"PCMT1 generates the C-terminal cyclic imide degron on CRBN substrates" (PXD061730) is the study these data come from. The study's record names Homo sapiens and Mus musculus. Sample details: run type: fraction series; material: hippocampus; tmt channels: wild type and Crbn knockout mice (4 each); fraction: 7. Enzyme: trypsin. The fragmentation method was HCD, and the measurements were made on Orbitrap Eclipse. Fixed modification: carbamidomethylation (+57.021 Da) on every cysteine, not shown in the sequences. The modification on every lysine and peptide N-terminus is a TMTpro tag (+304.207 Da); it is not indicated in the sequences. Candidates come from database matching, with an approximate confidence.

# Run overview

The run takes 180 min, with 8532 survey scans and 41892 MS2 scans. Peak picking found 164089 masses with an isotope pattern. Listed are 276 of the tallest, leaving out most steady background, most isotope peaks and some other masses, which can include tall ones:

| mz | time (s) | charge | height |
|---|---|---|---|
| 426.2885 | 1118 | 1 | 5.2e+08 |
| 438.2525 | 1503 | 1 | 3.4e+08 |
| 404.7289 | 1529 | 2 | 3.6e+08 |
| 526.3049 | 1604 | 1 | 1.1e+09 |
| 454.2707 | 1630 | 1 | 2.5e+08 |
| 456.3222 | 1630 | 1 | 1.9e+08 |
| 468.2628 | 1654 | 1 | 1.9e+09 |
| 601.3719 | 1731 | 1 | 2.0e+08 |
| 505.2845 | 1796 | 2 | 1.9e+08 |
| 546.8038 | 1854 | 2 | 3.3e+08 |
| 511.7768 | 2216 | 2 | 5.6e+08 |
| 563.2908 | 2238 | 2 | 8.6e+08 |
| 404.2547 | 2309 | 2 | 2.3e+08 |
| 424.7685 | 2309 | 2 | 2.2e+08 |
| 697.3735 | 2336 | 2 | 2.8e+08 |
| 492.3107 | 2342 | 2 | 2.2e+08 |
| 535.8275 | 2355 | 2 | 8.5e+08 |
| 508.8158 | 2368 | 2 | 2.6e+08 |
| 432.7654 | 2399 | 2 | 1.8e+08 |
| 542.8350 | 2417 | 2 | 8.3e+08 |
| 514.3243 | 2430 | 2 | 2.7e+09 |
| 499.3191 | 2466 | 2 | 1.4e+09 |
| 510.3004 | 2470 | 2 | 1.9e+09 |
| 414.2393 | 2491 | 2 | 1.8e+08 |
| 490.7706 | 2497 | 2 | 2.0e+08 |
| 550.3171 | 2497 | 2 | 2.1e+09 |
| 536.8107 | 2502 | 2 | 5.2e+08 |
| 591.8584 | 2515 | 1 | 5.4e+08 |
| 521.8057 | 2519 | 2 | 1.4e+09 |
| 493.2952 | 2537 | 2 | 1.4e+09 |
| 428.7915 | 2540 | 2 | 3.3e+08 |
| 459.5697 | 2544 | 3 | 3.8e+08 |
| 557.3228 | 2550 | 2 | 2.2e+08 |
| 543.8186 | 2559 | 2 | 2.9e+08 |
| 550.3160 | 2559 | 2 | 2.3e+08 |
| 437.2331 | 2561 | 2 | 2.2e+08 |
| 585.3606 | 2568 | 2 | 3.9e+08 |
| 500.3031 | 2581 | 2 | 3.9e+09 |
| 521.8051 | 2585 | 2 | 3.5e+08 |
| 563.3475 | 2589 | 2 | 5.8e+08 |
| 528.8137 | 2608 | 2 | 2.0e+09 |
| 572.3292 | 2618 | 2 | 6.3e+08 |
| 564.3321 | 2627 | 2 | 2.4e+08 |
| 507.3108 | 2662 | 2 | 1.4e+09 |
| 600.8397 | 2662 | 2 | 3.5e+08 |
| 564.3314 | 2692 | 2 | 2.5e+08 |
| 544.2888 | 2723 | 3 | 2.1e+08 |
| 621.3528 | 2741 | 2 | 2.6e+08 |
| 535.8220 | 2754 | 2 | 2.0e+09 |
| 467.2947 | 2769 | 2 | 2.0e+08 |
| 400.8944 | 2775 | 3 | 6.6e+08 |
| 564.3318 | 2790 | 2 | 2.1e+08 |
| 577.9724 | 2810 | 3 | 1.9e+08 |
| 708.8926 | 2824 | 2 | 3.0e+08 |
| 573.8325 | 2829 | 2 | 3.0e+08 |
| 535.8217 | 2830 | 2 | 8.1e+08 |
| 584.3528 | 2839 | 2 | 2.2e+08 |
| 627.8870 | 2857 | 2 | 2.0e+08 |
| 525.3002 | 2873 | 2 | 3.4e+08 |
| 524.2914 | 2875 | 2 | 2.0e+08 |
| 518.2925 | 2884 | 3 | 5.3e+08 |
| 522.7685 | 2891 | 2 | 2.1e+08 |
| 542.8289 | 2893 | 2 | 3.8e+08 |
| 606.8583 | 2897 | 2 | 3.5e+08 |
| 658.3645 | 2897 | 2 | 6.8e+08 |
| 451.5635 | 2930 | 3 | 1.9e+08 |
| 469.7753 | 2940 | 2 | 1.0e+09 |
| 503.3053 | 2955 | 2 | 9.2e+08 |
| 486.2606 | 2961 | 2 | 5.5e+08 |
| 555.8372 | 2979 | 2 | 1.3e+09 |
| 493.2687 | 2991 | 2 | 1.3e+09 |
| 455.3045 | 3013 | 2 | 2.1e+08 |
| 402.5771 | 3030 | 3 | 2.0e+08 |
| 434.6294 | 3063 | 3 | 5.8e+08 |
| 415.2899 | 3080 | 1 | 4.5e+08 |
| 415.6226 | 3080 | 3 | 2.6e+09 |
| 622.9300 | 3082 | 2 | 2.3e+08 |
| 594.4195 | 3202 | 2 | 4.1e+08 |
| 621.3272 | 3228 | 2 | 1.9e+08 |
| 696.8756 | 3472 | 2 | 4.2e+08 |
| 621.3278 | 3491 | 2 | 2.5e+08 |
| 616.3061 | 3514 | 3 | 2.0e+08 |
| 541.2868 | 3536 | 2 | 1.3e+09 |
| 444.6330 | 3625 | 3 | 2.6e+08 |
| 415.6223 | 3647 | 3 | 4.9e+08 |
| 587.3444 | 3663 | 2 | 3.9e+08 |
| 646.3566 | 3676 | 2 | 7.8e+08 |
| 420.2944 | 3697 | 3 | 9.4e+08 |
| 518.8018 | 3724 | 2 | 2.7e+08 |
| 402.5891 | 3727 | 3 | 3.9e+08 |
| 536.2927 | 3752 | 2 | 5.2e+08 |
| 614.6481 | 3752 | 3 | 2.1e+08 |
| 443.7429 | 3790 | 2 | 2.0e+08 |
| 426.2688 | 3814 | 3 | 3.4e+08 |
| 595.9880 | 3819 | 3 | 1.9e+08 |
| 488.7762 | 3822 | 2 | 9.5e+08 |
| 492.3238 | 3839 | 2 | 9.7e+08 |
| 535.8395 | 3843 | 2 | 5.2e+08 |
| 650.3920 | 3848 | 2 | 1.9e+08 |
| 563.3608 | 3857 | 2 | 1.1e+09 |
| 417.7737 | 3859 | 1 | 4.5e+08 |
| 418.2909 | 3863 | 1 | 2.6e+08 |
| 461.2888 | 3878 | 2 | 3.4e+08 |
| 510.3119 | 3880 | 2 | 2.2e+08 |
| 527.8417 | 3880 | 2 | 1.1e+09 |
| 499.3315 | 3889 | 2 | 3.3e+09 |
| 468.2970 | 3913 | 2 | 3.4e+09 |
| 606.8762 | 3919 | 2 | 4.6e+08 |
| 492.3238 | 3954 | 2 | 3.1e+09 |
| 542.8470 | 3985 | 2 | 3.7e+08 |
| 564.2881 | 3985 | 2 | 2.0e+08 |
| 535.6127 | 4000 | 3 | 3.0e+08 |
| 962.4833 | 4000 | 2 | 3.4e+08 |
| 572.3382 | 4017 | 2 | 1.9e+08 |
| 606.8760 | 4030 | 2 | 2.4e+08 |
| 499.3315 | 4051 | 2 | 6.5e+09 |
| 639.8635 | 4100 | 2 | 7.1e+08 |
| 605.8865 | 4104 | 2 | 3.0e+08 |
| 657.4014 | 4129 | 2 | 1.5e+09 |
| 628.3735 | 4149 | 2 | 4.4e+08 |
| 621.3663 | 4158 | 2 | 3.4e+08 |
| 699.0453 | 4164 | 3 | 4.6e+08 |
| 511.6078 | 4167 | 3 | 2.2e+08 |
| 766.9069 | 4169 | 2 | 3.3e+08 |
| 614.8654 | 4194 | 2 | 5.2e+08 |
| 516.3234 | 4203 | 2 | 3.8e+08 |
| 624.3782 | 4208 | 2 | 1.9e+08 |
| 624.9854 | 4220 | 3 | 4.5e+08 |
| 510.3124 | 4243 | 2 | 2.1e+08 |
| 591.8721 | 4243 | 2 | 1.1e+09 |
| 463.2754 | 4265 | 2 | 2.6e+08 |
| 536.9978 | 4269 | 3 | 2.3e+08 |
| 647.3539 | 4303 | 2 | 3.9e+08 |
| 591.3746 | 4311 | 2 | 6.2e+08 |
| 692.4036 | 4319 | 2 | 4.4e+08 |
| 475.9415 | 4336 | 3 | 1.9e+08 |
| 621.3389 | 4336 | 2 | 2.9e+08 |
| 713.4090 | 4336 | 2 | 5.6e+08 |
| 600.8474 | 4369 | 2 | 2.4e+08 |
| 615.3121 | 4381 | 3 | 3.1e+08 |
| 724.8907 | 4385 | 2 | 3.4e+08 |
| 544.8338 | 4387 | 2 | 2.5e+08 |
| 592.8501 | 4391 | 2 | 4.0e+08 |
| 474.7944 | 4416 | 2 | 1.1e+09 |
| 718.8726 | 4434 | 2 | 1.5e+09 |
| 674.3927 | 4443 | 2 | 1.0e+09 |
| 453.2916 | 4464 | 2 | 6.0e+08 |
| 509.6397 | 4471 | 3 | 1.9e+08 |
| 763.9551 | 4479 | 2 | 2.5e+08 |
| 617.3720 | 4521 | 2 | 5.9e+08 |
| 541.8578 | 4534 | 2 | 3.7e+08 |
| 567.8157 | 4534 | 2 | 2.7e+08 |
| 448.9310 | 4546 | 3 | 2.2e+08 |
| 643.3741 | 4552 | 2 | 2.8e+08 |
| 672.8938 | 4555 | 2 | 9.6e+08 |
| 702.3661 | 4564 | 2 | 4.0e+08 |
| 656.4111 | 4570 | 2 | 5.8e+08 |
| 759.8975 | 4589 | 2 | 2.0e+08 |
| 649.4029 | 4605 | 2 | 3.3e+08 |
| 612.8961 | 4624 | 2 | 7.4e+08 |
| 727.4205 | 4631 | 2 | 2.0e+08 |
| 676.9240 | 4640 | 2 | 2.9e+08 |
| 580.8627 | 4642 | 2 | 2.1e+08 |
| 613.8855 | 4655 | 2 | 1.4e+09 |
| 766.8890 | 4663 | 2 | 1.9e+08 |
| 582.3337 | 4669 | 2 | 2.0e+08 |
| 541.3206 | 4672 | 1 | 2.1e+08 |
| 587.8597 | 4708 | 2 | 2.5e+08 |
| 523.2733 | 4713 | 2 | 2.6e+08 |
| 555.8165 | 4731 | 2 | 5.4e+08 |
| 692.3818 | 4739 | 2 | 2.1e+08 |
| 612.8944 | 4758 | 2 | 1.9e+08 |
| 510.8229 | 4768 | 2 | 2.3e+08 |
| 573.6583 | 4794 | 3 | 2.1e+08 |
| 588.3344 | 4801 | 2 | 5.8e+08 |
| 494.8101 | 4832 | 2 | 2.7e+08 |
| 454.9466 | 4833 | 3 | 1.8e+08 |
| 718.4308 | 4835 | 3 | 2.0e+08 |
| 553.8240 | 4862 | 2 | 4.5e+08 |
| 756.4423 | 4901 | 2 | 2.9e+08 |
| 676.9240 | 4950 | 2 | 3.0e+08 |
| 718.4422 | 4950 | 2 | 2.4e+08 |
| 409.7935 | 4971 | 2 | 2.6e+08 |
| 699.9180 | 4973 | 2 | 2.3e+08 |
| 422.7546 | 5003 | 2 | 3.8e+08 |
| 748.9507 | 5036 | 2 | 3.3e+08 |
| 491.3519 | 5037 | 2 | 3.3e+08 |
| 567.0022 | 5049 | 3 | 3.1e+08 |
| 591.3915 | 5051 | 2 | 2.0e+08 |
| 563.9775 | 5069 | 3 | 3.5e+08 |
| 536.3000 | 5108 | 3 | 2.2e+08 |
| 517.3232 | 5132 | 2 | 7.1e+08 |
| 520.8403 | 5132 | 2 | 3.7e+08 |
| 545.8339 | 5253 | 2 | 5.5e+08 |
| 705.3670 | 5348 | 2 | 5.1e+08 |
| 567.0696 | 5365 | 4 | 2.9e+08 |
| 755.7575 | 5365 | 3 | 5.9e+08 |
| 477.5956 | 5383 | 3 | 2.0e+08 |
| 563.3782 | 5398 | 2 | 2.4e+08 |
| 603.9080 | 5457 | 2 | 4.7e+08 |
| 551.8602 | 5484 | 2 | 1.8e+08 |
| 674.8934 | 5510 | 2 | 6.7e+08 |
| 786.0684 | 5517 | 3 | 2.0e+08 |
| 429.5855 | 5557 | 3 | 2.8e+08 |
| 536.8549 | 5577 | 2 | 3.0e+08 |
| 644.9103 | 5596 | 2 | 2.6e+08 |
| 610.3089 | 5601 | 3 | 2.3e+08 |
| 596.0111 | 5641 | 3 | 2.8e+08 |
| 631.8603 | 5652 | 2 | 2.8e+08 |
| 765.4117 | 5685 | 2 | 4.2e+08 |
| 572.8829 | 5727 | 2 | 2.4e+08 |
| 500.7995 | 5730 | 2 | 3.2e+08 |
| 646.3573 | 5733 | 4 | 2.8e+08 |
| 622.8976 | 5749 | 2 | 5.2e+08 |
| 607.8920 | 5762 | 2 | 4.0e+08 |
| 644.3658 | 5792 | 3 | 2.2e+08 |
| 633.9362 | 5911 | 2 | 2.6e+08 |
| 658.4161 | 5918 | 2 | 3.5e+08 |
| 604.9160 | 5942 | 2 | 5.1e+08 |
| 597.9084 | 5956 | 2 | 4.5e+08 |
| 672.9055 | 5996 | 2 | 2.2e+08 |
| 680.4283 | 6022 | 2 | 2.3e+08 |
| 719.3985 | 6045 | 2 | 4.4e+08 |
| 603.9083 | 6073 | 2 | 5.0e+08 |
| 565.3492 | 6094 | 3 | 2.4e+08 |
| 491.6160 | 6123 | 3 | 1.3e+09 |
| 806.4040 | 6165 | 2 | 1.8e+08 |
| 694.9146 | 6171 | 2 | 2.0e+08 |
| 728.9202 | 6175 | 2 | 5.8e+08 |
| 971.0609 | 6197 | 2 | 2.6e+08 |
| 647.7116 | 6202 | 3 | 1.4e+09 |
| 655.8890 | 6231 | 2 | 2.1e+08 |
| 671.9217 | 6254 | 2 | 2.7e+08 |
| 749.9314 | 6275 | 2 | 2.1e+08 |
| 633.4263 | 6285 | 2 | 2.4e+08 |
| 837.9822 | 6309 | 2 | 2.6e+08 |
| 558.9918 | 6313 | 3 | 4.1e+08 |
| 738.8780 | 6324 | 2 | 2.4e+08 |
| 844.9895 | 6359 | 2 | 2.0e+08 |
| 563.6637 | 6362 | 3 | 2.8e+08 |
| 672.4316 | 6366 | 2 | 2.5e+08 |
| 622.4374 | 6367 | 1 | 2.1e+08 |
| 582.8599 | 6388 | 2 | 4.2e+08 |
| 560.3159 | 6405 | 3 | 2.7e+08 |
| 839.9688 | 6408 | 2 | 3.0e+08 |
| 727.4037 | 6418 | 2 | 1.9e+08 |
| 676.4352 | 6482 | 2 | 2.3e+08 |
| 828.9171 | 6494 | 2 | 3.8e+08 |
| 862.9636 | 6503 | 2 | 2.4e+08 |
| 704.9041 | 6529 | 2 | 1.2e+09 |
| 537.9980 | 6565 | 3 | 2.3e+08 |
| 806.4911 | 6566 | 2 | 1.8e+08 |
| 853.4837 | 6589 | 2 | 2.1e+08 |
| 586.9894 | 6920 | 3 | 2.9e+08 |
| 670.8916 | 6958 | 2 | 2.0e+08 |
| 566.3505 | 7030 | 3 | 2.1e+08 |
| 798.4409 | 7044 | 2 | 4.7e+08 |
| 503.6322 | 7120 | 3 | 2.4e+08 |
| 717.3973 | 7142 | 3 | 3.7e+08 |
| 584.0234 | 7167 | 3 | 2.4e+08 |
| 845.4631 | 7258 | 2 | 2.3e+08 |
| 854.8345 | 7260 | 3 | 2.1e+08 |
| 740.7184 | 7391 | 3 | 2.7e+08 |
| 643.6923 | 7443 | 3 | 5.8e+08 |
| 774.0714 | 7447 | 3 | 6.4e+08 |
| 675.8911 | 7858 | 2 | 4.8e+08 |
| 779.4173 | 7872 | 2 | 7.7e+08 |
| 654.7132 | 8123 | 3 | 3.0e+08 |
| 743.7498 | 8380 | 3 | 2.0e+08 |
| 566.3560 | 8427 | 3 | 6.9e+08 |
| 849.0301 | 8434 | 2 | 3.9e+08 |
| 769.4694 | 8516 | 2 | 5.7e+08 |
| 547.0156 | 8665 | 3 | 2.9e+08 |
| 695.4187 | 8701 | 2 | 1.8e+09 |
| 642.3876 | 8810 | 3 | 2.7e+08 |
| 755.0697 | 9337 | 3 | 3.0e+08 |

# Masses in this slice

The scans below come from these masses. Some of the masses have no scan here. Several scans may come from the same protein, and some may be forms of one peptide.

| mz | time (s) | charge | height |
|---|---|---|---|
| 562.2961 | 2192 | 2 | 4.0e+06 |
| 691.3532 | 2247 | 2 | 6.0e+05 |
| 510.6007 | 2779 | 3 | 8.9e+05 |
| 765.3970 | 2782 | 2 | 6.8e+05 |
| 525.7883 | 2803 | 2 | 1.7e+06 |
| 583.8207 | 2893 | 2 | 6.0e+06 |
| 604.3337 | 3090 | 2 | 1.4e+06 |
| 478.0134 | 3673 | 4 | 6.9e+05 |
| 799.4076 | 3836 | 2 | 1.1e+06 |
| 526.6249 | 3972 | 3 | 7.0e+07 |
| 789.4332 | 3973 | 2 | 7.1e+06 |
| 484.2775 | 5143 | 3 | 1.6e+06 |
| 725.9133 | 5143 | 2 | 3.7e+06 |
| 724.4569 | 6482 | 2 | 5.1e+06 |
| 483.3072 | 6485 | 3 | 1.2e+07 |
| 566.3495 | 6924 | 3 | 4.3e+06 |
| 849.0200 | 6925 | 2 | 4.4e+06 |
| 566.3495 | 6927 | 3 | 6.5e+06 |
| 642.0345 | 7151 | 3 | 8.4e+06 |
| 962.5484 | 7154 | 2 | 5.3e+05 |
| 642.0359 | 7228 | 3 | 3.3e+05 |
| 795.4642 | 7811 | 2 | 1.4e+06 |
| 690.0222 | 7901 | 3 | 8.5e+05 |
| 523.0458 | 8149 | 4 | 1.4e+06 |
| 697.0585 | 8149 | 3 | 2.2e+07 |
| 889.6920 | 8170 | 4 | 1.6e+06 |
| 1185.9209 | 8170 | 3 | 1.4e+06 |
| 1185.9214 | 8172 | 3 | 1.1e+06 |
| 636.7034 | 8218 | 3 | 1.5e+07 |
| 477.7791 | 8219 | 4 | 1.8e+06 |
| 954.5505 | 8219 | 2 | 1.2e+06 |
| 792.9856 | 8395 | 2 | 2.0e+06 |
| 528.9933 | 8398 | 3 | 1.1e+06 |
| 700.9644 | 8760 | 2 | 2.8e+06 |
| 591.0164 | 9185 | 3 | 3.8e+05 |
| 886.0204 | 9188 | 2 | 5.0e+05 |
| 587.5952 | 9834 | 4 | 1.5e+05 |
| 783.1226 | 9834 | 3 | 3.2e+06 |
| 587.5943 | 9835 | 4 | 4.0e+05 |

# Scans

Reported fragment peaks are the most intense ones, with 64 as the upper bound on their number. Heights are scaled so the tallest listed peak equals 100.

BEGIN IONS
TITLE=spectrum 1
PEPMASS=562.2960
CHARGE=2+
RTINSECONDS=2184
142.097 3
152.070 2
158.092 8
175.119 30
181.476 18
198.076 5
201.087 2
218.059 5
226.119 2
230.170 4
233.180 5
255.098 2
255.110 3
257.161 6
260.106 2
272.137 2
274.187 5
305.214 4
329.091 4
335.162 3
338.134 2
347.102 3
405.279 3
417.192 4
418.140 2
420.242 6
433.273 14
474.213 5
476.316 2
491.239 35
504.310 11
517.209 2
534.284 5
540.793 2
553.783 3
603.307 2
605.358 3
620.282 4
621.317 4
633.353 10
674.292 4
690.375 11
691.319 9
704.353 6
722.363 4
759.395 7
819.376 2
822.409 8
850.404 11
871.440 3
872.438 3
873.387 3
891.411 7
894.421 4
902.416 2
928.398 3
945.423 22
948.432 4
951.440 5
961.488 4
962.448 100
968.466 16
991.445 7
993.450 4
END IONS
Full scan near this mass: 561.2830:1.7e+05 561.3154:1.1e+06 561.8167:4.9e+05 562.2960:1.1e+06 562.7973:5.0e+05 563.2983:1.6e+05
Top candidate: QAEGCVR, high
Assignments: y1-NH3 (158.092); y1 (175.119); y2-NH3 (257.161); y2 (274.187); cleaved tag (305.214); int. EGC-H2O (329.091); int. EGC (347.102); a1 (405.279); y3-NH3 (417.192); int. AEGC (418.140); b1 (433.273); y4-NH3 (474.213); a2 (476.316); y4 (491.239); b2 (504.310); p-NH3²⁺ (553.783); a3 (605.358); y5 (620.282); b3 (633.353); y6-NH3 (674.292); b4 (690.375); y6 (691.319); a5 (822.409); b5 (850.404)

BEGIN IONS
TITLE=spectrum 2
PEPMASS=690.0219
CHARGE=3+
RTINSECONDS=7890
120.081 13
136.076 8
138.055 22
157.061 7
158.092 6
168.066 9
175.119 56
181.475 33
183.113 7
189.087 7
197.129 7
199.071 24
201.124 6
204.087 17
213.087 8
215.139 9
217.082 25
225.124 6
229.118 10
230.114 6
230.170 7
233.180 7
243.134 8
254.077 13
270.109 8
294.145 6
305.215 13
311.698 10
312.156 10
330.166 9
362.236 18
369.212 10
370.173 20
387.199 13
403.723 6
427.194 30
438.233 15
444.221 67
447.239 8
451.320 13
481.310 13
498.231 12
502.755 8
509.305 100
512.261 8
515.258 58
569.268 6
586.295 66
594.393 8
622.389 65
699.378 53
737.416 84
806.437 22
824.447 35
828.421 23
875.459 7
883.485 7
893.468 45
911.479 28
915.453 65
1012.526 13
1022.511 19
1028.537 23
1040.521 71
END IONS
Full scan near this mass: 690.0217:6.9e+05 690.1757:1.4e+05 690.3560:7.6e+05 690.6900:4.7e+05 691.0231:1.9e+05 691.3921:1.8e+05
Top candidate: GFLN(deam)SSELSELAAGPDR, high
Assignments: Imm-F (120.081); y1-NH3 (158.092); y1 (175.119); int. LS-H2O (183.113); int. SE-CO (189.087); int. SE-H2O (199.071); int. LS (201.124); int. PD (213.087); int. EL-CO (215.139); int. SE (217.082); int. EL-H2O (225.124); int. LN(deam) (229.118); int. EL (243.134); int. GPD (270.109); cleaved tag (305.215); int. SEL-H2O (312.156); int. SEL (330.166); b1 (362.236); y3-NH3 (370.173); y3 (387.199); y4-NH3 (427.194); y4 (444.221); a2 (481.310); y5-NH3 (498.231); b2 (509.305); y5 (515.258); y6-NH3 (569.268); y6 (586.295); a3 (594.393); b3 (622.389); y7 (699.378); b4 (737.416); b5-H2O (806.437); b5 (824.447); y8 (828.421); a6 (883.485); b6-H2O (893.468); b6 (911.479); y9 (915.453); a7 (1012.526); b7-H2O (1022.511); y10 (1028.537); b7 (1040.521)

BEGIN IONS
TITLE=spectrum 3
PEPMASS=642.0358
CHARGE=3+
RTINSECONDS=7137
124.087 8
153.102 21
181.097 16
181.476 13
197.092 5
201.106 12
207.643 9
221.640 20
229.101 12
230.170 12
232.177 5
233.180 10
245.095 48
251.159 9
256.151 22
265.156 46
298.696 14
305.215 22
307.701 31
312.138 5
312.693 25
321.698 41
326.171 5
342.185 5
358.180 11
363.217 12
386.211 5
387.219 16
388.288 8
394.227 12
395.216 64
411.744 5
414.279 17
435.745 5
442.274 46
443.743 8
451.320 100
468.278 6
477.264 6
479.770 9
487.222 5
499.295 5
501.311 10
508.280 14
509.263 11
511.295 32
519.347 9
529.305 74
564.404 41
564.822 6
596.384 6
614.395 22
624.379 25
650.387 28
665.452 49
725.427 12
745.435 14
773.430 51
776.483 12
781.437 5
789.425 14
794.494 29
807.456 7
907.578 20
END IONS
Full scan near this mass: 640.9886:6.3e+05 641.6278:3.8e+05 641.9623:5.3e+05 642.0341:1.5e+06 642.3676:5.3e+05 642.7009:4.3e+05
Top candidate: HSLMPM(ox)LETLK, fairly high / HSLM(ox)PMLETLK, very low
Same sequence; the site is what is uncertain.
Assignments, assuming the first: int. MP-CO (201.106); b1²⁺ (221.640); int. MP (229.101); int. PM(ox) (245.095); b2-H2O²⁺ (256.151); b2²⁺ (265.156); cleaved tag (305.215); b3-H2O²⁺ (312.693); b3²⁺ (321.698); int. LMP (342.185); int. PM(ox)L (358.180); b4²⁺ (387.219); a1 (414.279); b5²⁺ (435.745); b1 (442.274); y1 (451.320); int. PM(ox)LE (487.222); a2 (501.311); b6²⁺ (509.263); b2-H2O (511.295); b2 (529.305); y2 (564.404); a3 (614.395); b3-H2O (624.379); y3 (665.452); a4 (745.435); b4 (773.430); y4-H2O (776.483); y4 (794.494); y5 (907.578)

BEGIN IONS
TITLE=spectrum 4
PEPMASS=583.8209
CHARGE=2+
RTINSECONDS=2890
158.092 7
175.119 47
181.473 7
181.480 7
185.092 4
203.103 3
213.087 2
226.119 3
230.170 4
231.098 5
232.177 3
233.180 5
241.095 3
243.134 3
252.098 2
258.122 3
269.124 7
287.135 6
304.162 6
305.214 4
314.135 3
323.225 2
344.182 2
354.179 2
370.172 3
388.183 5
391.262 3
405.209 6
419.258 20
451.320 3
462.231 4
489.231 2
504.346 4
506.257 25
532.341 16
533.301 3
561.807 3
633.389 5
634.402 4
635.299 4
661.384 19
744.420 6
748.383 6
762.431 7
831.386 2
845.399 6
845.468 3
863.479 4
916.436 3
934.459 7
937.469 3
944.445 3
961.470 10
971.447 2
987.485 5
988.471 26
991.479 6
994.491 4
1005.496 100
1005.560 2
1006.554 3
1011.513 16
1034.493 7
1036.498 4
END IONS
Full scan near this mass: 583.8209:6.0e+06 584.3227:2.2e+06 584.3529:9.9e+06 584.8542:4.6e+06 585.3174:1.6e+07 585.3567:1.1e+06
Top candidate: NLETTER, high
Assignments: y1-NH3 (158.092); y1 (175.119); int. TT-H2O (185.092); int. TT (203.103); int. ET-H2O (213.087); int. ET (231.098); int. LE (243.134); y2-NH3 (287.135); y2 (304.162); cleaved tag (305.214); int. LET (344.182); y3-NH3 (388.183); a1 (391.262); y3 (405.209); b1 (419.258); y4-NH3 (489.231); a2 (504.346); y4 (506.257); b2 (532.341); a3 (633.389); y5 (635.299); b3 (661.384); b4-H2O (744.420); y6 (748.383); b4 (762.431); b5-H2O (845.468); b5 (863.479)

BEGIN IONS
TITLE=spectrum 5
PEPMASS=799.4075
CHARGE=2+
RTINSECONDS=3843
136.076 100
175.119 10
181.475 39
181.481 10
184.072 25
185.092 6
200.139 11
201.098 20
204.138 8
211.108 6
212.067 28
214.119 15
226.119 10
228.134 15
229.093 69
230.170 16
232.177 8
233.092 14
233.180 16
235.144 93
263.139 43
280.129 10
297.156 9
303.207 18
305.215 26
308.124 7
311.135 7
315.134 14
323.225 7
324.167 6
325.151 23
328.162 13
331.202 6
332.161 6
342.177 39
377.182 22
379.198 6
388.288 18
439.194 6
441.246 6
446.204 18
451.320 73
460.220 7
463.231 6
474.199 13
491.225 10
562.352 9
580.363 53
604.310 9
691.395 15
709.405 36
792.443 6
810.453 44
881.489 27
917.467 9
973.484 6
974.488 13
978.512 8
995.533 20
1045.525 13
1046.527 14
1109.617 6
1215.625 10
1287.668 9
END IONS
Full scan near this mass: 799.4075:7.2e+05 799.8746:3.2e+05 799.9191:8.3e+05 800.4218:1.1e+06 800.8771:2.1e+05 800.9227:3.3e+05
Top candidate: not identified

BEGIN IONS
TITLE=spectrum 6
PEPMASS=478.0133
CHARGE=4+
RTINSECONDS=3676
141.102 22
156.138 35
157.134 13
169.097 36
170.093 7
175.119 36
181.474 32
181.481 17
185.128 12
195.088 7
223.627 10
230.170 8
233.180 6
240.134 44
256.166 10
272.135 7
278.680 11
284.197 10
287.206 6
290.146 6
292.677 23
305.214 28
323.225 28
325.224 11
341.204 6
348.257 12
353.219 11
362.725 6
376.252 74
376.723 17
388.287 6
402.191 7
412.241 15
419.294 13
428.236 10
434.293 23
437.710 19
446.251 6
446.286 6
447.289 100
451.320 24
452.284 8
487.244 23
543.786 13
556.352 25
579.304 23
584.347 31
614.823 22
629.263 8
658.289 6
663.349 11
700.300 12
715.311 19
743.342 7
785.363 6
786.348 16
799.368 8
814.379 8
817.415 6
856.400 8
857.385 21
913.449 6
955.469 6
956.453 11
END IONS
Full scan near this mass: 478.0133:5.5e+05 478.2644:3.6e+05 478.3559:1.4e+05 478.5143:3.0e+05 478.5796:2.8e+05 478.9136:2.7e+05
Top candidate: AAHPAAIVAAGGGDRDR, high
Assignments: int. PA-CO (141.102); int. AI-CO (157.134); int. PA (169.097); y1 (175.119); int. AI (185.128); y3²⁺ (223.627); int. PAA (240.134); int. AAI (256.166); y2-H2O (272.135); int. AIV (284.197); y2 (290.146); b3²⁺ (292.677); cleaved tag (305.214); b4²⁺ (341.204); a1 (348.257); int. PAAI (353.219); b1 (376.252); b5²⁺ (376.723); y8²⁺ (402.191); b6²⁺ (412.241); a2 (419.294); y3-H2O (428.236); y9²⁺ (437.710); y3 (446.251); b2 (447.289); int. PAAIV (452.284); y10²⁺ (487.244); y11²⁺ (543.786); a3 (556.352); y12²⁺ (579.304); b3 (584.347); y13²⁺ (614.823); y6-NH3 (658.289); y14²⁺ (663.349); y7-NH3 (715.311); y8-H2O (785.363); y8-NH3 (786.348); y9-H2O (856.400); y9-NH3 (857.385); y10-H2O (955.469); y10-NH3 (956.453)

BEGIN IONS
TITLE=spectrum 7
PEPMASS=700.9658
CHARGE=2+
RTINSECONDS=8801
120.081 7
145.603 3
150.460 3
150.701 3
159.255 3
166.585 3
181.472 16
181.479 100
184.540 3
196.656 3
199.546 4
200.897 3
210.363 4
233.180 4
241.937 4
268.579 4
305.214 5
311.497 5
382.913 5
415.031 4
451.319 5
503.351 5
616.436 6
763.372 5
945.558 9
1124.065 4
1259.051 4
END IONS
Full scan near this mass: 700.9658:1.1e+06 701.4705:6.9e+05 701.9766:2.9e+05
Top candidate: no reliable match

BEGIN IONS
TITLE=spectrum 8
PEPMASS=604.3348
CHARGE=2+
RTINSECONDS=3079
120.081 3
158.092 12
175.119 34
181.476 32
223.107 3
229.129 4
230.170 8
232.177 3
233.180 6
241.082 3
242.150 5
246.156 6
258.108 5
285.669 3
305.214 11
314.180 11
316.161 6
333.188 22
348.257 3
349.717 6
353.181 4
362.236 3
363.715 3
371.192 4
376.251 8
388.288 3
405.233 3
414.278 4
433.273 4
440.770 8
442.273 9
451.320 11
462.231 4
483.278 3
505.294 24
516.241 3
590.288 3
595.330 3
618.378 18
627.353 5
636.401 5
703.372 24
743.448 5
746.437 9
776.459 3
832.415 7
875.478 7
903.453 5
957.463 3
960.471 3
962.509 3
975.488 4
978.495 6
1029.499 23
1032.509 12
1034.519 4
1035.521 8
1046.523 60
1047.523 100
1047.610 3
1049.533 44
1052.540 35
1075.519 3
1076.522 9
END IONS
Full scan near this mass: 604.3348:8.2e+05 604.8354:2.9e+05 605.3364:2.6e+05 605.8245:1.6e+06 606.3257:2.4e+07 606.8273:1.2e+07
Top candidate: AELQESAR, high
Assignments: y1-NH3 (158.092); y1 (175.119); y4-NH3²⁺ (223.107); y2-NH3 (229.129); y2 (246.156); cleaved tag (305.214); y3-NH3 (316.161); y3 (333.188); a1 (348.257); int. ELQ-H2O (353.181); int. ELQ (371.192); b1 (376.251); y4 (462.231); b2 (505.294); y5 (590.288); p-H2O²⁺ (595.330); b3 (618.378); y6 (703.372); b4 (746.437); y7 (832.415); b5 (875.478); b6 (962.509)

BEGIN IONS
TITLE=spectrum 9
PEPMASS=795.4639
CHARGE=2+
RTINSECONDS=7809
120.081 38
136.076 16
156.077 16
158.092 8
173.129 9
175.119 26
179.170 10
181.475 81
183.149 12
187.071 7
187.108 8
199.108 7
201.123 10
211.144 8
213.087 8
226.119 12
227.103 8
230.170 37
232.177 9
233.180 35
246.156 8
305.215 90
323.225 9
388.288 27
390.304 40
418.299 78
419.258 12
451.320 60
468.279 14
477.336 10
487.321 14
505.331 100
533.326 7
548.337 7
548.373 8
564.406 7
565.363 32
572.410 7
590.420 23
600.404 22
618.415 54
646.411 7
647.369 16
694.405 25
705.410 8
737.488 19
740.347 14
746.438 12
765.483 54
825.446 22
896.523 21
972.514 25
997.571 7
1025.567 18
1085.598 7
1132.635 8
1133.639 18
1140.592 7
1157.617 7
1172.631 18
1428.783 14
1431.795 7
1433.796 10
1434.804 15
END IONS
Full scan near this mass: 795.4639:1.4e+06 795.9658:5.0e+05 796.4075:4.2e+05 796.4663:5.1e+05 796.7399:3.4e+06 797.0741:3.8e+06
Top candidate: LSIFMENK, high
Assignments: Imm-F (120.081); int. SI-CO (173.129); int. SI (201.123); cleaved tag (305.215); a1 (390.304); b1 (418.299); y1 (451.320); a2 (477.336); b2-H2O (487.321); b2 (505.331); y2-NH3 (548.337); y2 (565.363); a3 (590.420); b3-H2O (600.404); b3 (618.415); y3 (694.405); a4 (737.488); b4 (765.483); y4 (825.446); b5 (896.523); y5 (972.514); a6 (997.571); b6 (1025.567); y6 (1085.598); y7 (1172.631)

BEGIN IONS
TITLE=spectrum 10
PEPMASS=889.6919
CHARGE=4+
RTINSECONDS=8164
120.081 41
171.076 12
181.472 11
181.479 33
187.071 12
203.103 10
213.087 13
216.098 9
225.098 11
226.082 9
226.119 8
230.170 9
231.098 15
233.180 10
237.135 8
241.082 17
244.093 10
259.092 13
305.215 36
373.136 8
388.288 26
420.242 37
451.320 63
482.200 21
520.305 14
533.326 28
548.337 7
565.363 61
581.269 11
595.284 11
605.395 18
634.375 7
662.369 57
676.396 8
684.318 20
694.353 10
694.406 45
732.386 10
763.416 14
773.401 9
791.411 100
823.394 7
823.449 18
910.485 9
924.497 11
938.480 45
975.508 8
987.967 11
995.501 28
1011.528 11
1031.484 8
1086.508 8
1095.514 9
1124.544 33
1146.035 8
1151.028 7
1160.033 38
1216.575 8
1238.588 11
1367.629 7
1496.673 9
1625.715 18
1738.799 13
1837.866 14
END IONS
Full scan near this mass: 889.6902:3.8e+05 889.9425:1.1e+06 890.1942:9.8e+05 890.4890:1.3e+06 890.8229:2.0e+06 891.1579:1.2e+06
Top candidate: DLEEFGENEEEIVHSQELLSTEENK, high
Assignments: Imm-F (120.081); int. GE (187.071); int. TE-CO (203.103); int. TE-H2O (213.087); int. SQ (216.098); int. HS (225.098); int. EN-H2O (226.082); int. TE (231.098); int. VH (237.135); int. EE-H2O (241.082); int. EN (244.093); int. EE (259.092); cleaved tag (305.215); int. ENE (373.136); b1 (420.242); y1 (451.320); int. HSQE (482.200); b2 (533.326); y2-NH3 (548.337); y2 (565.363); a3 (634.375); b3 (662.369); y3-H2O (676.396); y3 (694.406); a4 (763.416); y17³⁺ (773.401); b4 (791.411); y4 (823.449); a5 (910.485); y5 (924.497); b5 (938.480); b14²⁺ (987.967); b6 (995.501); y6 (1011.528); b15²⁺ (1031.484); b16-H2O²⁺ (1086.508); b16²⁺ (1095.514); b7 (1124.544); b17-H2O²⁺ (1151.028); b17²⁺ (1160.033); b18²⁺ (1216.575); b8 (1238.588); b9 (1367.629); b10 (1496.673); b11 (1625.715); b12 (1738.799); b13 (1837.866)

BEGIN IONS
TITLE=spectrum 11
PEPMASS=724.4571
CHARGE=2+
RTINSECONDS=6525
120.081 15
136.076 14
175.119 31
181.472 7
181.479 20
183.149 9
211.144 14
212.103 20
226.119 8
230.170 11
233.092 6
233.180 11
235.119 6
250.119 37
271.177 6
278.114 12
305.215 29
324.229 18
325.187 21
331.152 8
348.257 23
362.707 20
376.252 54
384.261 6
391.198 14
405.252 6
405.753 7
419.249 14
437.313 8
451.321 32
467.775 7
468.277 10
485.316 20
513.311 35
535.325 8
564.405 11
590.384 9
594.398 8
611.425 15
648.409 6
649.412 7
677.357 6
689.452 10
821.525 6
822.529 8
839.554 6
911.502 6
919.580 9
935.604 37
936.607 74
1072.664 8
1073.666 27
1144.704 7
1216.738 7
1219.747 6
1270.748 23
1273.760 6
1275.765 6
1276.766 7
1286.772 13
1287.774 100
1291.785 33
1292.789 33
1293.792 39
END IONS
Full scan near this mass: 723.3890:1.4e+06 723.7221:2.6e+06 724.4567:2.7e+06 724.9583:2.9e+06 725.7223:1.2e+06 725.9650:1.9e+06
Top candidate: AHPNLPILIR, high
Assignments: y1 (175.119); y2-NH3 (271.177); cleaved tag (305.215); int. LPI (324.229); int. PNL (325.187); a1 (348.257); b1 (376.252); y3-NH3 (384.261); b5²⁺ (419.249); int. LPIL (437.313); b6²⁺ (467.775); a2 (485.316); b2 (513.311); int. PNLPI (535.325); y5-NH3 (594.398); y5 (611.425); int. PNLPIL (648.409); y7-NH3 (821.525); y8 (935.604); y9 (1072.664)

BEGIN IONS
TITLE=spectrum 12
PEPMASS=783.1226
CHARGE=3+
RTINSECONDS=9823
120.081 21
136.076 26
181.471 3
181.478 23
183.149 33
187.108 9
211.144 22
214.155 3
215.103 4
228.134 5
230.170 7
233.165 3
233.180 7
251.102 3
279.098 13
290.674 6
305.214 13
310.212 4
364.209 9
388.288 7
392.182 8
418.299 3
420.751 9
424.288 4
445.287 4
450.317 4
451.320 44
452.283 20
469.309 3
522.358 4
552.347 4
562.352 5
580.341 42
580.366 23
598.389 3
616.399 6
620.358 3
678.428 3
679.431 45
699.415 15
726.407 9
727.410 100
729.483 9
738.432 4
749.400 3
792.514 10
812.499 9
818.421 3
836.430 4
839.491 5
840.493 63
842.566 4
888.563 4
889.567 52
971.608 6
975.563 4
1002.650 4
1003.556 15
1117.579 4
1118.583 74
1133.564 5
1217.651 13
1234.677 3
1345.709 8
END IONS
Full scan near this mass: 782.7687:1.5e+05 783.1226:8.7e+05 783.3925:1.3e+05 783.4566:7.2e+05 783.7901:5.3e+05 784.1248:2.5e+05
Top candidate: FQFLYDVQLPIVEK, high
Assignments: Imm-F (120.081); Imm-Y (136.076); int. LP-CO (183.149); int. DV-CO (187.108); int. LP (211.144); int. DV (215.103); int. VQ (228.134); int. YD-CO (251.102); int. YD (279.098); cleaved tag (305.214); int. PIV (310.212); int. LYD (392.182); a1 (424.288); y5²⁺ (445.287); y1 (451.320); b1 (452.283); a2 (552.347); y2-H2O (562.352); b2 (580.341); y2 (580.366); y3 (679.431); a3 (699.415); b3 (727.410); y4 (792.514); a4 (812.499); b4 (840.493); y5 (889.567); a5 (975.563); y6 (1002.650); b5 (1003.556); b6 (1118.583); b7 (1217.651); b8 (1345.709)

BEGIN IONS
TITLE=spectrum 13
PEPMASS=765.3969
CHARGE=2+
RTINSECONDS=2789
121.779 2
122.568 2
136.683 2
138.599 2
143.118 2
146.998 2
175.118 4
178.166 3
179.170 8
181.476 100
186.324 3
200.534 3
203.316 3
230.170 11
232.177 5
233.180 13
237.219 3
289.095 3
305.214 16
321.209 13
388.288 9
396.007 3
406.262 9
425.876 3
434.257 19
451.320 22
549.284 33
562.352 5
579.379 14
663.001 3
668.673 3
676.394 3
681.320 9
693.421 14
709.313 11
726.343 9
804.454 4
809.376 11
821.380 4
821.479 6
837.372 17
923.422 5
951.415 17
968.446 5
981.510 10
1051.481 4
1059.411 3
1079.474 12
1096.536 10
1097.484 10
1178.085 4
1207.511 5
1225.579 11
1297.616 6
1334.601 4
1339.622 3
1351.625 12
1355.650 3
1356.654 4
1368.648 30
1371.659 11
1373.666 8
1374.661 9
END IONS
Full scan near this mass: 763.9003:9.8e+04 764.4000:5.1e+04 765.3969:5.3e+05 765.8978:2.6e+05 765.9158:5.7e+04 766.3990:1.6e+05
Top candidate: EDCQNQK, high
Assignments: cleaved tag (305.214); a1 (406.262); b1 (434.257); y1 (451.320); b2 (549.284); y2-NH3 (562.352); y2 (579.379); y3-NH3 (676.394); a3 (681.320); y3 (693.421); b3 (709.313); y4-NH3 (804.454); a4 (809.376); y4 (821.479); b4 (837.372); a5 (923.422); b5 (951.415); y5 (981.510); a6 (1051.481); b6 (1079.474); y6 (1096.536)

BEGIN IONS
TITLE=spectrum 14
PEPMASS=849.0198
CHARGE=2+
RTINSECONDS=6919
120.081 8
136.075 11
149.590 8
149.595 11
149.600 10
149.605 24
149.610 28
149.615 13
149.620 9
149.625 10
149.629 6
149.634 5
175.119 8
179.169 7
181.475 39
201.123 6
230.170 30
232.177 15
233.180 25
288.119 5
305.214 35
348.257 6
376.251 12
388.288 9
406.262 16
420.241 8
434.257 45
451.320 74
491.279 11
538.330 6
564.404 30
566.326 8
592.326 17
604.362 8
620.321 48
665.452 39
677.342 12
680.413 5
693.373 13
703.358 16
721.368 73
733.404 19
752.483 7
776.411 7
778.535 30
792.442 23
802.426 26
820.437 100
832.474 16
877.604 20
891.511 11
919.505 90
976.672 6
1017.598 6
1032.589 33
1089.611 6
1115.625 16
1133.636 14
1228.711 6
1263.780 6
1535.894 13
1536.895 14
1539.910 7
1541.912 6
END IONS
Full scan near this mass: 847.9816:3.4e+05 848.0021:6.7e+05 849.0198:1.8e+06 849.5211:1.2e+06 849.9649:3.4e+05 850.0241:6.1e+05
Top candidate: EGETVVLTLK, high
Assignments: int. TV (201.123); int. GET (288.119); cleaved tag (305.214); a1 (406.262); b1 (434.257); y1 (451.320); b2 (491.279); y2 (564.404); a3 (592.326); b3 (620.321); y3 (665.452); a4 (693.373); b4-H2O (703.358); b4 (721.368); y4 (778.535); a5 (792.442); b5-H2O (802.426); b5 (820.437); y5 (877.604); a6 (891.511); b6 (919.505); y6 (976.672); b7 (1032.589); b8-H2O (1115.625); b8 (1133.636); b9-H2O (1228.711); y9 (1263.780)

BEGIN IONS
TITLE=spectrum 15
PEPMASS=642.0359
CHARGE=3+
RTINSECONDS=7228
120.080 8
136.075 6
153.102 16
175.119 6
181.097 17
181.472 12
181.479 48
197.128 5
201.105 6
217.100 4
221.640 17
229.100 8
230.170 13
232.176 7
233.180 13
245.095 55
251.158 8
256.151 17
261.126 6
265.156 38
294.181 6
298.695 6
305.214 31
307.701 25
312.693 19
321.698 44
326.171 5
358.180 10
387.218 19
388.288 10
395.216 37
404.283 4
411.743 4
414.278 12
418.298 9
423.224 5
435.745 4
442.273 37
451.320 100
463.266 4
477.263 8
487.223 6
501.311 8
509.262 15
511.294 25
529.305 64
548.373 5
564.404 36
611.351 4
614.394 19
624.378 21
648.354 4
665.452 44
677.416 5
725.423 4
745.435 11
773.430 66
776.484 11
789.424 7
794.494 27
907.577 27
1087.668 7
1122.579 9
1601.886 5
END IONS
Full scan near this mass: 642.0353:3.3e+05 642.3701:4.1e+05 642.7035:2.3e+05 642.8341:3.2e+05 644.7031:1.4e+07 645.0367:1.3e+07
Same precursor as scan 3, but 2 min later. The peaks in common include scan 3's b4²⁺, b5²⁺, b6²⁺, y1, y2, y3, y4 and y5.
Top candidate: HSLMPM(ox)LETLK, high
Assignments: int. MP-CO (201.105); int. PM(ox)-CO (217.100); b1²⁺ (221.640); int. MP (229.100); int. PM(ox) (245.095); b2-H2O²⁺ (256.151); int. M(ox)L (261.126); b2²⁺ (265.156); cleaved tag (305.214); b3-H2O²⁺ (312.693); b3²⁺ (321.698); int. PM(ox)L (358.180); b4²⁺ (387.218); a1 (414.278); b5²⁺ (435.745); b1 (442.273); y1 (451.320); int. PM(ox)LE (487.223); a2 (501.311); b6²⁺ (509.262); b2-H2O (511.294); b2 (529.305); y2 (564.404); a3 (614.394); b3-H2O (624.378); y3 (665.452); a4 (745.435); b4 (773.430); y4-H2O (776.484); y4 (794.494); y5 (907.577); y7-CH4SO (1087.668)

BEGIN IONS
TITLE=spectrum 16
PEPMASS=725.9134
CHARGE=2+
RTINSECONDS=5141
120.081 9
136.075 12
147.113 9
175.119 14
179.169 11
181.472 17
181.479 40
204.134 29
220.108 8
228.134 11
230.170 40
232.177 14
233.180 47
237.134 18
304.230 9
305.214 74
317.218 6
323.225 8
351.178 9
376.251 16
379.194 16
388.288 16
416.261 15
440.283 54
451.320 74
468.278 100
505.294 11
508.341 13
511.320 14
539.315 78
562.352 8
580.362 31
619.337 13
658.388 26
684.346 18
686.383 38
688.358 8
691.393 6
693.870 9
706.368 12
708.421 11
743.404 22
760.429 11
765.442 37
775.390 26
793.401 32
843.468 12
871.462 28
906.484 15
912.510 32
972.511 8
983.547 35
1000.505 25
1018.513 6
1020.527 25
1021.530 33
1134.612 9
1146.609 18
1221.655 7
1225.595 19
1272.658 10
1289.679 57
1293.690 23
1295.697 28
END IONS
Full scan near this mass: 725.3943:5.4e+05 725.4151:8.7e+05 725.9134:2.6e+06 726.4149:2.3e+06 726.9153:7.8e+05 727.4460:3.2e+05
Top candidate: YAFGQEK, high
Assignments: Imm-F (120.081); Imm-Y (136.075); cleaved tag (305.214); a1 (440.283); y1 (451.320); b1 (468.278); a2 (511.320); b2 (539.315); y2-H2O (562.352); y2 (580.362); a3 (658.388); b3 (686.383); y3-NH3 (691.393); y3 (708.421); b4 (743.404); y4 (765.442); a5 (843.468); b5 (871.462); y5 (912.510); a6 (972.511); y6 (983.547); b6 (1000.505)

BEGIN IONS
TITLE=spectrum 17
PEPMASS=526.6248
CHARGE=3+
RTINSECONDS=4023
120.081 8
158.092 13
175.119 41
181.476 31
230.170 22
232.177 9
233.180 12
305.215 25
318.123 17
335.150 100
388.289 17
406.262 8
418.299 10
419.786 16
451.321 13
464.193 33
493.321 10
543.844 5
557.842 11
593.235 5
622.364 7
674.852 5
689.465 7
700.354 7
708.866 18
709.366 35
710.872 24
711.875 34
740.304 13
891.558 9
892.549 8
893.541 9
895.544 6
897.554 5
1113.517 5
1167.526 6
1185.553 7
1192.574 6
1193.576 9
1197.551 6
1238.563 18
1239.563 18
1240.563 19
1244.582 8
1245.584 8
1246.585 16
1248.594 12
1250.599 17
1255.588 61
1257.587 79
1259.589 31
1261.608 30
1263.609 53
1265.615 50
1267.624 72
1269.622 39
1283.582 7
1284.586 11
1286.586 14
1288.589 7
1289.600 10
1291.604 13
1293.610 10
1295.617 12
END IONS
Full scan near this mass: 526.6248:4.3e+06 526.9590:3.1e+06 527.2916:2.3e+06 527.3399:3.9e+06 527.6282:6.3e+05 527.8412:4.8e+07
Top candidate: TKFEECR, high
Assignments: Imm-F (120.081); y1-NH3 (158.092); y1 (175.119); cleaved tag (305.215); y2-NH3 (318.123); y2 (335.150); b1 (406.262); b2²⁺ (419.786); y3 (464.193); b3²⁺ (493.321); b4²⁺ (557.842); y4 (593.235); b5²⁺ (622.364); y5 (740.304)

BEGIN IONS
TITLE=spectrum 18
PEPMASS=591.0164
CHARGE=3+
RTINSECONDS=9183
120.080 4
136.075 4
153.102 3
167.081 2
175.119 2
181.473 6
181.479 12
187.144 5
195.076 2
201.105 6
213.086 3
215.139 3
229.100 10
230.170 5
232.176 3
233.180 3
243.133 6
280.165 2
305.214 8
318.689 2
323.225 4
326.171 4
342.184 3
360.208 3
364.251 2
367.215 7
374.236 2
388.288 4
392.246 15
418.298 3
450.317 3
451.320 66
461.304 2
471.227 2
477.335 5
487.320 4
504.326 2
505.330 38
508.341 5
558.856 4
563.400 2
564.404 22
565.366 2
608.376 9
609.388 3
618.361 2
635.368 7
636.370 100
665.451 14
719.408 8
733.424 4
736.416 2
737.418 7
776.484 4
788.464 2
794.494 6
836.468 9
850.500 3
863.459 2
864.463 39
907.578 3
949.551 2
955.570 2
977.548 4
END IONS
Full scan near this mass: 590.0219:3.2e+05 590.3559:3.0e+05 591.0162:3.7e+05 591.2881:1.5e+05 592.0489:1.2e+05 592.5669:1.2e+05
Compared with scan 3, the neutral mass is about 153.06 Da lighter. The peaks in common include that scan's y1, y2, y3, y4 and y5.
Top candidate: SLMPMLETLK, high
Assignments: int. TL-CO (187.144); int. MP-CO (201.105); int. TL (215.139); int. MP (229.100); int. LE (243.133); cleaved tag (305.214); int. LMP (342.184); a1 (364.251); b1 (392.246); y1 (451.320); int. PMLE (471.227); a2 (477.335); b2-H2O (487.320); b2 (505.330); y2 (564.404); a3 (608.376); b3-H2O (618.361); b3 (636.370); y3 (665.451); b4 (733.424); y4-H2O (776.484); y4 (794.494); a5 (836.468); b5 (864.463); y5 (907.578); a6 (949.551); b6 (977.548)

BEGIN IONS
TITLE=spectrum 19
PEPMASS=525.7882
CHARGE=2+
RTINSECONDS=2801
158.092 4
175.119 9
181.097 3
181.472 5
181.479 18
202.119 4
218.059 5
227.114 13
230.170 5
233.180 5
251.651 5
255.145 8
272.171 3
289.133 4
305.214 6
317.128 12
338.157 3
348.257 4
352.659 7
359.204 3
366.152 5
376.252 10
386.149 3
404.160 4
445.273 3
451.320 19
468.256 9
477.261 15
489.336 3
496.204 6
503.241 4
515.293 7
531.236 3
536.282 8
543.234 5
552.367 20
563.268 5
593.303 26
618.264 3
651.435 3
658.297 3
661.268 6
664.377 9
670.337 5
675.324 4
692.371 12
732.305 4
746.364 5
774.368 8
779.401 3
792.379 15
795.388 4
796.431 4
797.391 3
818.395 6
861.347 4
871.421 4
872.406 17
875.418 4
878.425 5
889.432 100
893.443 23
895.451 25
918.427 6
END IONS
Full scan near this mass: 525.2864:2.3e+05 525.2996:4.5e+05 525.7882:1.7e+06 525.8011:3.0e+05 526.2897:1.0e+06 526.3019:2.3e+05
Top candidate: ACGVSRP, high
Assignments: y2-NH3 (255.145); y2 (272.171); cleaved tag (305.214); a1 (348.257); y3 (359.204); b1 (376.252); b6²⁺ (468.256); y5 (515.293); b2 (536.282); b3 (593.303); y6-NH3 (658.297); a4 (664.377); y6 (675.324); b4 (692.371); b5 (779.401)

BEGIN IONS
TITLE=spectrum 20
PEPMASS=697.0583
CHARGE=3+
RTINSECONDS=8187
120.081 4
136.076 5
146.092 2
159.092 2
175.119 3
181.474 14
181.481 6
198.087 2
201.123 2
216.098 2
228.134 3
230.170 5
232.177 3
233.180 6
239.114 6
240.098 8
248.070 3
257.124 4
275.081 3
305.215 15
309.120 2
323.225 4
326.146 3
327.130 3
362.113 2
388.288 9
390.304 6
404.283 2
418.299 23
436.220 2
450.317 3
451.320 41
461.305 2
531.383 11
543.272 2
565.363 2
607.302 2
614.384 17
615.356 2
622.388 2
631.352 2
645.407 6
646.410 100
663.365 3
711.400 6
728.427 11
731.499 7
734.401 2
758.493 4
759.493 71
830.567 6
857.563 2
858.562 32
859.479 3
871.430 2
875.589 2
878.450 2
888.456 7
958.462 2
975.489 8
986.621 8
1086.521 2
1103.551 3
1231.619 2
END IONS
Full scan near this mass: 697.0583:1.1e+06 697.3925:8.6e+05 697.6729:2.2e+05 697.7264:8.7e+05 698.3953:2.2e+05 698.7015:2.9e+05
Top candidate: LLDLVQQSCNYK, high
Assignments: Imm-Y (136.076); int. QS-H2O (198.087); int. QS (216.098); int. VQ (228.134); int. SC (248.070); int. QQ (257.124); int. CN (275.081); cleaved tag (305.215); int. SCN (362.113); a1 (390.304); b1 (418.299); y4-NH3²⁺ (436.220); y1 (451.320); b2 (531.383); y6-H2O²⁺ (543.272); y7-H2O²⁺ (607.302); y2 (614.384); b3 (646.410); y3-NH3 (711.400); y3 (728.427); a4 (731.499); b4 (759.493); a5 (830.567); b5 (858.562); y4-NH3 (871.430); y4 (888.456); y5-NH3 (958.462); y5 (975.489); b6 (986.621); y6-NH3 (1086.521); y6 (1103.551)

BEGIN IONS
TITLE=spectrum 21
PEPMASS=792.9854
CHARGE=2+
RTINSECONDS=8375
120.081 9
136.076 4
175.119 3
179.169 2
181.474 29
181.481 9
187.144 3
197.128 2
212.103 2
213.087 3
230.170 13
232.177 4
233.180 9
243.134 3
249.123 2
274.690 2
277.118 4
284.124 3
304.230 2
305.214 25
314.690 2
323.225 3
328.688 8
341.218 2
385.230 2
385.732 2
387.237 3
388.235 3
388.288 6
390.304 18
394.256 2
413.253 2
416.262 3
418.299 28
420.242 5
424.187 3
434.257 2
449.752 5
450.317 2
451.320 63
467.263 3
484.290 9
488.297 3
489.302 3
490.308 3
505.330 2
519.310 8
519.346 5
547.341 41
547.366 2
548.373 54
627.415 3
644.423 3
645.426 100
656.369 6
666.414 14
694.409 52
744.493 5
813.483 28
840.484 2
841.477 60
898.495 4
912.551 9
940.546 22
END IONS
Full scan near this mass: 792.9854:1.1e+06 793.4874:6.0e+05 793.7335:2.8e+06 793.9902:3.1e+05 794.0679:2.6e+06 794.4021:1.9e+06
Top candidate: LEFFVPPK, high
Assignments: Imm-F (120.081); int. VP (197.128); int. EF-CO (249.123); int. EF (277.118); cleaved tag (305.214); a1 (390.304); b1 (418.299); int. EFF (424.187); y1 (451.320); a2 (519.346); b2 (547.341); y2 (548.373); y3-H2O (627.415); y3 (645.426); a3 (666.414); b3 (694.409); y4 (744.493); a4 (813.483); b4 (841.477); a5 (912.551); b5 (940.546)

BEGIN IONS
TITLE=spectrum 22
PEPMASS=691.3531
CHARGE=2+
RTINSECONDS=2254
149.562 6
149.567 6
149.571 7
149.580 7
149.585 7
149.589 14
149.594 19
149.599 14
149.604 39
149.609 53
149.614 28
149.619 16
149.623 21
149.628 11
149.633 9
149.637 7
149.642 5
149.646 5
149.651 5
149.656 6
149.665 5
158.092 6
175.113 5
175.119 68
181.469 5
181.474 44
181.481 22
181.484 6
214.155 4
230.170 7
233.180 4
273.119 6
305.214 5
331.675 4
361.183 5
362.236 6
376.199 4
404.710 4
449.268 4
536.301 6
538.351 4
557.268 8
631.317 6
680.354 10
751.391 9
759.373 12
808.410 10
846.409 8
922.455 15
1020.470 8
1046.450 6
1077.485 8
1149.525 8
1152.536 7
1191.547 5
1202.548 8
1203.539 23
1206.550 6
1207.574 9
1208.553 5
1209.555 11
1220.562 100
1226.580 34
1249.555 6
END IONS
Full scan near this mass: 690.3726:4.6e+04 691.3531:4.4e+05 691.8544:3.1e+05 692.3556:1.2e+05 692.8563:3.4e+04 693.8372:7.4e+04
Top candidate: GSSSGAGNVADR, high
Assignments: y1-NH3 (158.092); y1 (175.119); y2-NH3 (273.119); cleaved tag (305.214); y3 (361.183); b1 (362.236); b2 (449.268); b3 (536.301); y5-NH3 (557.268); y6 (631.317); b5 (680.354); b6 (751.391); y8 (759.373); b7 (808.410); y9 (846.409); b8 (922.455); y11 (1020.470)

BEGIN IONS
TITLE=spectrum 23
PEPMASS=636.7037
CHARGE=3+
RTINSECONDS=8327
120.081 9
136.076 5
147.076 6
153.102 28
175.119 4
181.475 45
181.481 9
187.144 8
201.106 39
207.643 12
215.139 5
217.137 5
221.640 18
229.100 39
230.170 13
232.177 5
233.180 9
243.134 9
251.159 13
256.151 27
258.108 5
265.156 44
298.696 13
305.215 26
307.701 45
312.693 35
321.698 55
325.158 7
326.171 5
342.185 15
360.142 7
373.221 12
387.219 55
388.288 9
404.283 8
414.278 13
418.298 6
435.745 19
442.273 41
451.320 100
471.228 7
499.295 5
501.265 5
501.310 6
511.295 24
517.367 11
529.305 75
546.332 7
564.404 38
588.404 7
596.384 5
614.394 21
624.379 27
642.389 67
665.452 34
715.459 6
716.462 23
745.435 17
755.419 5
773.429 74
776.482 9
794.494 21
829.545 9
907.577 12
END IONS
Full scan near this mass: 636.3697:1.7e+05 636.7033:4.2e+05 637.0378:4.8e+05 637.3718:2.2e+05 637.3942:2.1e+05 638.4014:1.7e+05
Relative to scan 3, the neutral mass is about 16.00 Da lighter. The peaks in common include scan 3's b4, b4²⁺, b5²⁺, y1, y2, y3, y4 and y5. Moved by the same mass, divided by the ion's charge: scan 3's b6²⁺ to 501.265.
Top candidate: HSLMPMLETLK, high
Assignments: int. TL-CO (187.144); int. MP-CO (201.106); int. TL (215.139); b1²⁺ (221.640); int. MP (229.100); int. LE (243.134); b2-H2O²⁺ (256.151); b2²⁺ (265.156); cleaved tag (305.215); b3-H2O²⁺ (312.693); b3²⁺ (321.698); int. LMP (342.185); int. MPM (360.142); b4²⁺ (387.219); a1 (414.278); b5²⁺ (435.745); b1 (442.273); y1 (451.320); int. PMLE (471.228); b6²⁺ (501.265); a2 (501.310); b2-H2O (511.295); b2 (529.305); y2 (564.404); a3 (614.394); b3-H2O (624.379); b3 (642.389); y3 (665.452); a4 (745.435); b4-H2O (755.419); b4 (773.429); y4-H2O (776.482); y4 (794.494); y5 (907.577)

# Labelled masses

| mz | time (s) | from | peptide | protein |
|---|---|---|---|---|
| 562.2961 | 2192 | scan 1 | QAEGCVR | Pds5b |
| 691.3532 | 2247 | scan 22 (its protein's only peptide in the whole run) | GSSSGAGNVADR | Afg2a (rests on one peptide) |
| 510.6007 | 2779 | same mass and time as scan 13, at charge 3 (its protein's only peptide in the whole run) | EDCQNQK | Uhrf2 (rests on one peptide) |
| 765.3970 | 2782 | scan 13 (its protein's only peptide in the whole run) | EDCQNQK | Uhrf2 (rests on one peptide) |
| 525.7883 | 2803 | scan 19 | ACGVSRP | Snu13 |
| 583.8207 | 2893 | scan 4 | NLETTER | Pds5b |
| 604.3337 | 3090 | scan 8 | AELQESAR | Apoa1 |
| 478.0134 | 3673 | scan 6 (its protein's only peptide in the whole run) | AAHPAAIVAAGGGDRDR | Akap17a (rests on one peptide) |
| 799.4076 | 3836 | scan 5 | unknown | - |
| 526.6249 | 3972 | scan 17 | TKFEECR | Ranbp1 |
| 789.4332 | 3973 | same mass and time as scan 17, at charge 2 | TKFEECR | Ranbp1 |
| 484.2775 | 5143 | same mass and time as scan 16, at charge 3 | YAFGQEK | Ndufa2 |
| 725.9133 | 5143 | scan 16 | YAFGQEK | Ndufa2 |
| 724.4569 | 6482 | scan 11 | AHPNLPILIR | Ndufa2 |
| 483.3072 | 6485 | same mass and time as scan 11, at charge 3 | AHPNLPILIR | Ndufa2 |
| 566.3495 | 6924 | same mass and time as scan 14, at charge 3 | EGETVVLTLK | Sart1 |
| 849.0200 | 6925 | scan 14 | EGETVVLTLK | Sart1 |
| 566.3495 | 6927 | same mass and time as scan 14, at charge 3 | EGETVVLTLK | Sart1 |
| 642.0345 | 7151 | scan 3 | HSLMPM(ox)LETLK (site uncertain) | Apoa1 |
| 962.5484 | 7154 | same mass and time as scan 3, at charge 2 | HSLMPM(ox)LETLK (site uncertain) | Apoa1 |
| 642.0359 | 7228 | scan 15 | HSLMPM(ox)LETLK | Apoa1 |
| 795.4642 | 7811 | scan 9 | LSIFMENK | Kifap3 |
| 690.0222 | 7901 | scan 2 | GFLN(deam)SSELSELAAGPDR | Tsfm |
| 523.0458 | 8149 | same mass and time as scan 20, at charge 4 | LLDLVQQSCNYK | Snu13 |
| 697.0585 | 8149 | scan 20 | LLDLVQQSCNYK | Snu13 |
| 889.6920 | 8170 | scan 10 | DLEEFGENEEEIVHSQELLSTEENK | Sltm |
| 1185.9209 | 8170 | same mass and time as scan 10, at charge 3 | DLEEFGENEEEIVHSQELLSTEENK | Sltm |
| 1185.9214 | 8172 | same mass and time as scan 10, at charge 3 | DLEEFGENEEEIVHSQELLSTEENK | Sltm |
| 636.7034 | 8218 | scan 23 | HSLMPMLETLK | Apoa1 |
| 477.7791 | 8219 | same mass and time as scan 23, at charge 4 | HSLMPMLETLK | Apoa1 |
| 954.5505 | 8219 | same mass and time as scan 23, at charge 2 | HSLMPMLETLK | Apoa1 |
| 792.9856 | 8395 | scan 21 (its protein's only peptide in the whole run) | LEFFVPPK | Sh2b1 (or a close relative) (rests on one peptide) |
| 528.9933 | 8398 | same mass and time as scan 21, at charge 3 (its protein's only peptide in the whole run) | LEFFVPPK | Sh2b1 (or a close relative) (rests on one peptide) |
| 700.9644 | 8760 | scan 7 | unknown | - |
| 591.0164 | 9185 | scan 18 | SLMPMLETLK | Apoa1 |
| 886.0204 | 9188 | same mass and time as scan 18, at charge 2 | SLMPMLETLK | Apoa1 |
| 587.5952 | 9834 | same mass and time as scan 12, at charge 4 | FQFLYDVQLPIVEK | Mthfd1l |
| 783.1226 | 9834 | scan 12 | FQFLYDVQLPIVEK | Mthfd1l |
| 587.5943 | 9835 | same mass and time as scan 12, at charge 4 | FQFLYDVQLPIVEK | Mthfd1l |

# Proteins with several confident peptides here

- Scans 1 and 4: 2 peptides of Sister chromatid cohesion protein PDS5 homolog B (Pds5b, Q4VA53). These scans cover residues 467-473 and 575-581 of its 1446 residues.
- Scans 3, 8, 15, 18 and 23: 3 peptides of Apolipoprotein A-I (Apoa1, Q00623). These scans cover residues 147-154 and 237-247 of its 264 residues.
- Scans 11 and 16: 2 peptides of NADH dehydrogenase [ubiquinone] 1 alpha subcomplex subunit 2 (Ndufa2, Q9CQ75). These scans cover residues 47-56 and 69-75 of its 99 residues.
- Scans 19 and 20: 2 peptides of NHP2-like protein 1 (Snu13, Q9D0T1). These scans cover residues 22-33 and 92-98 of its 128 residues.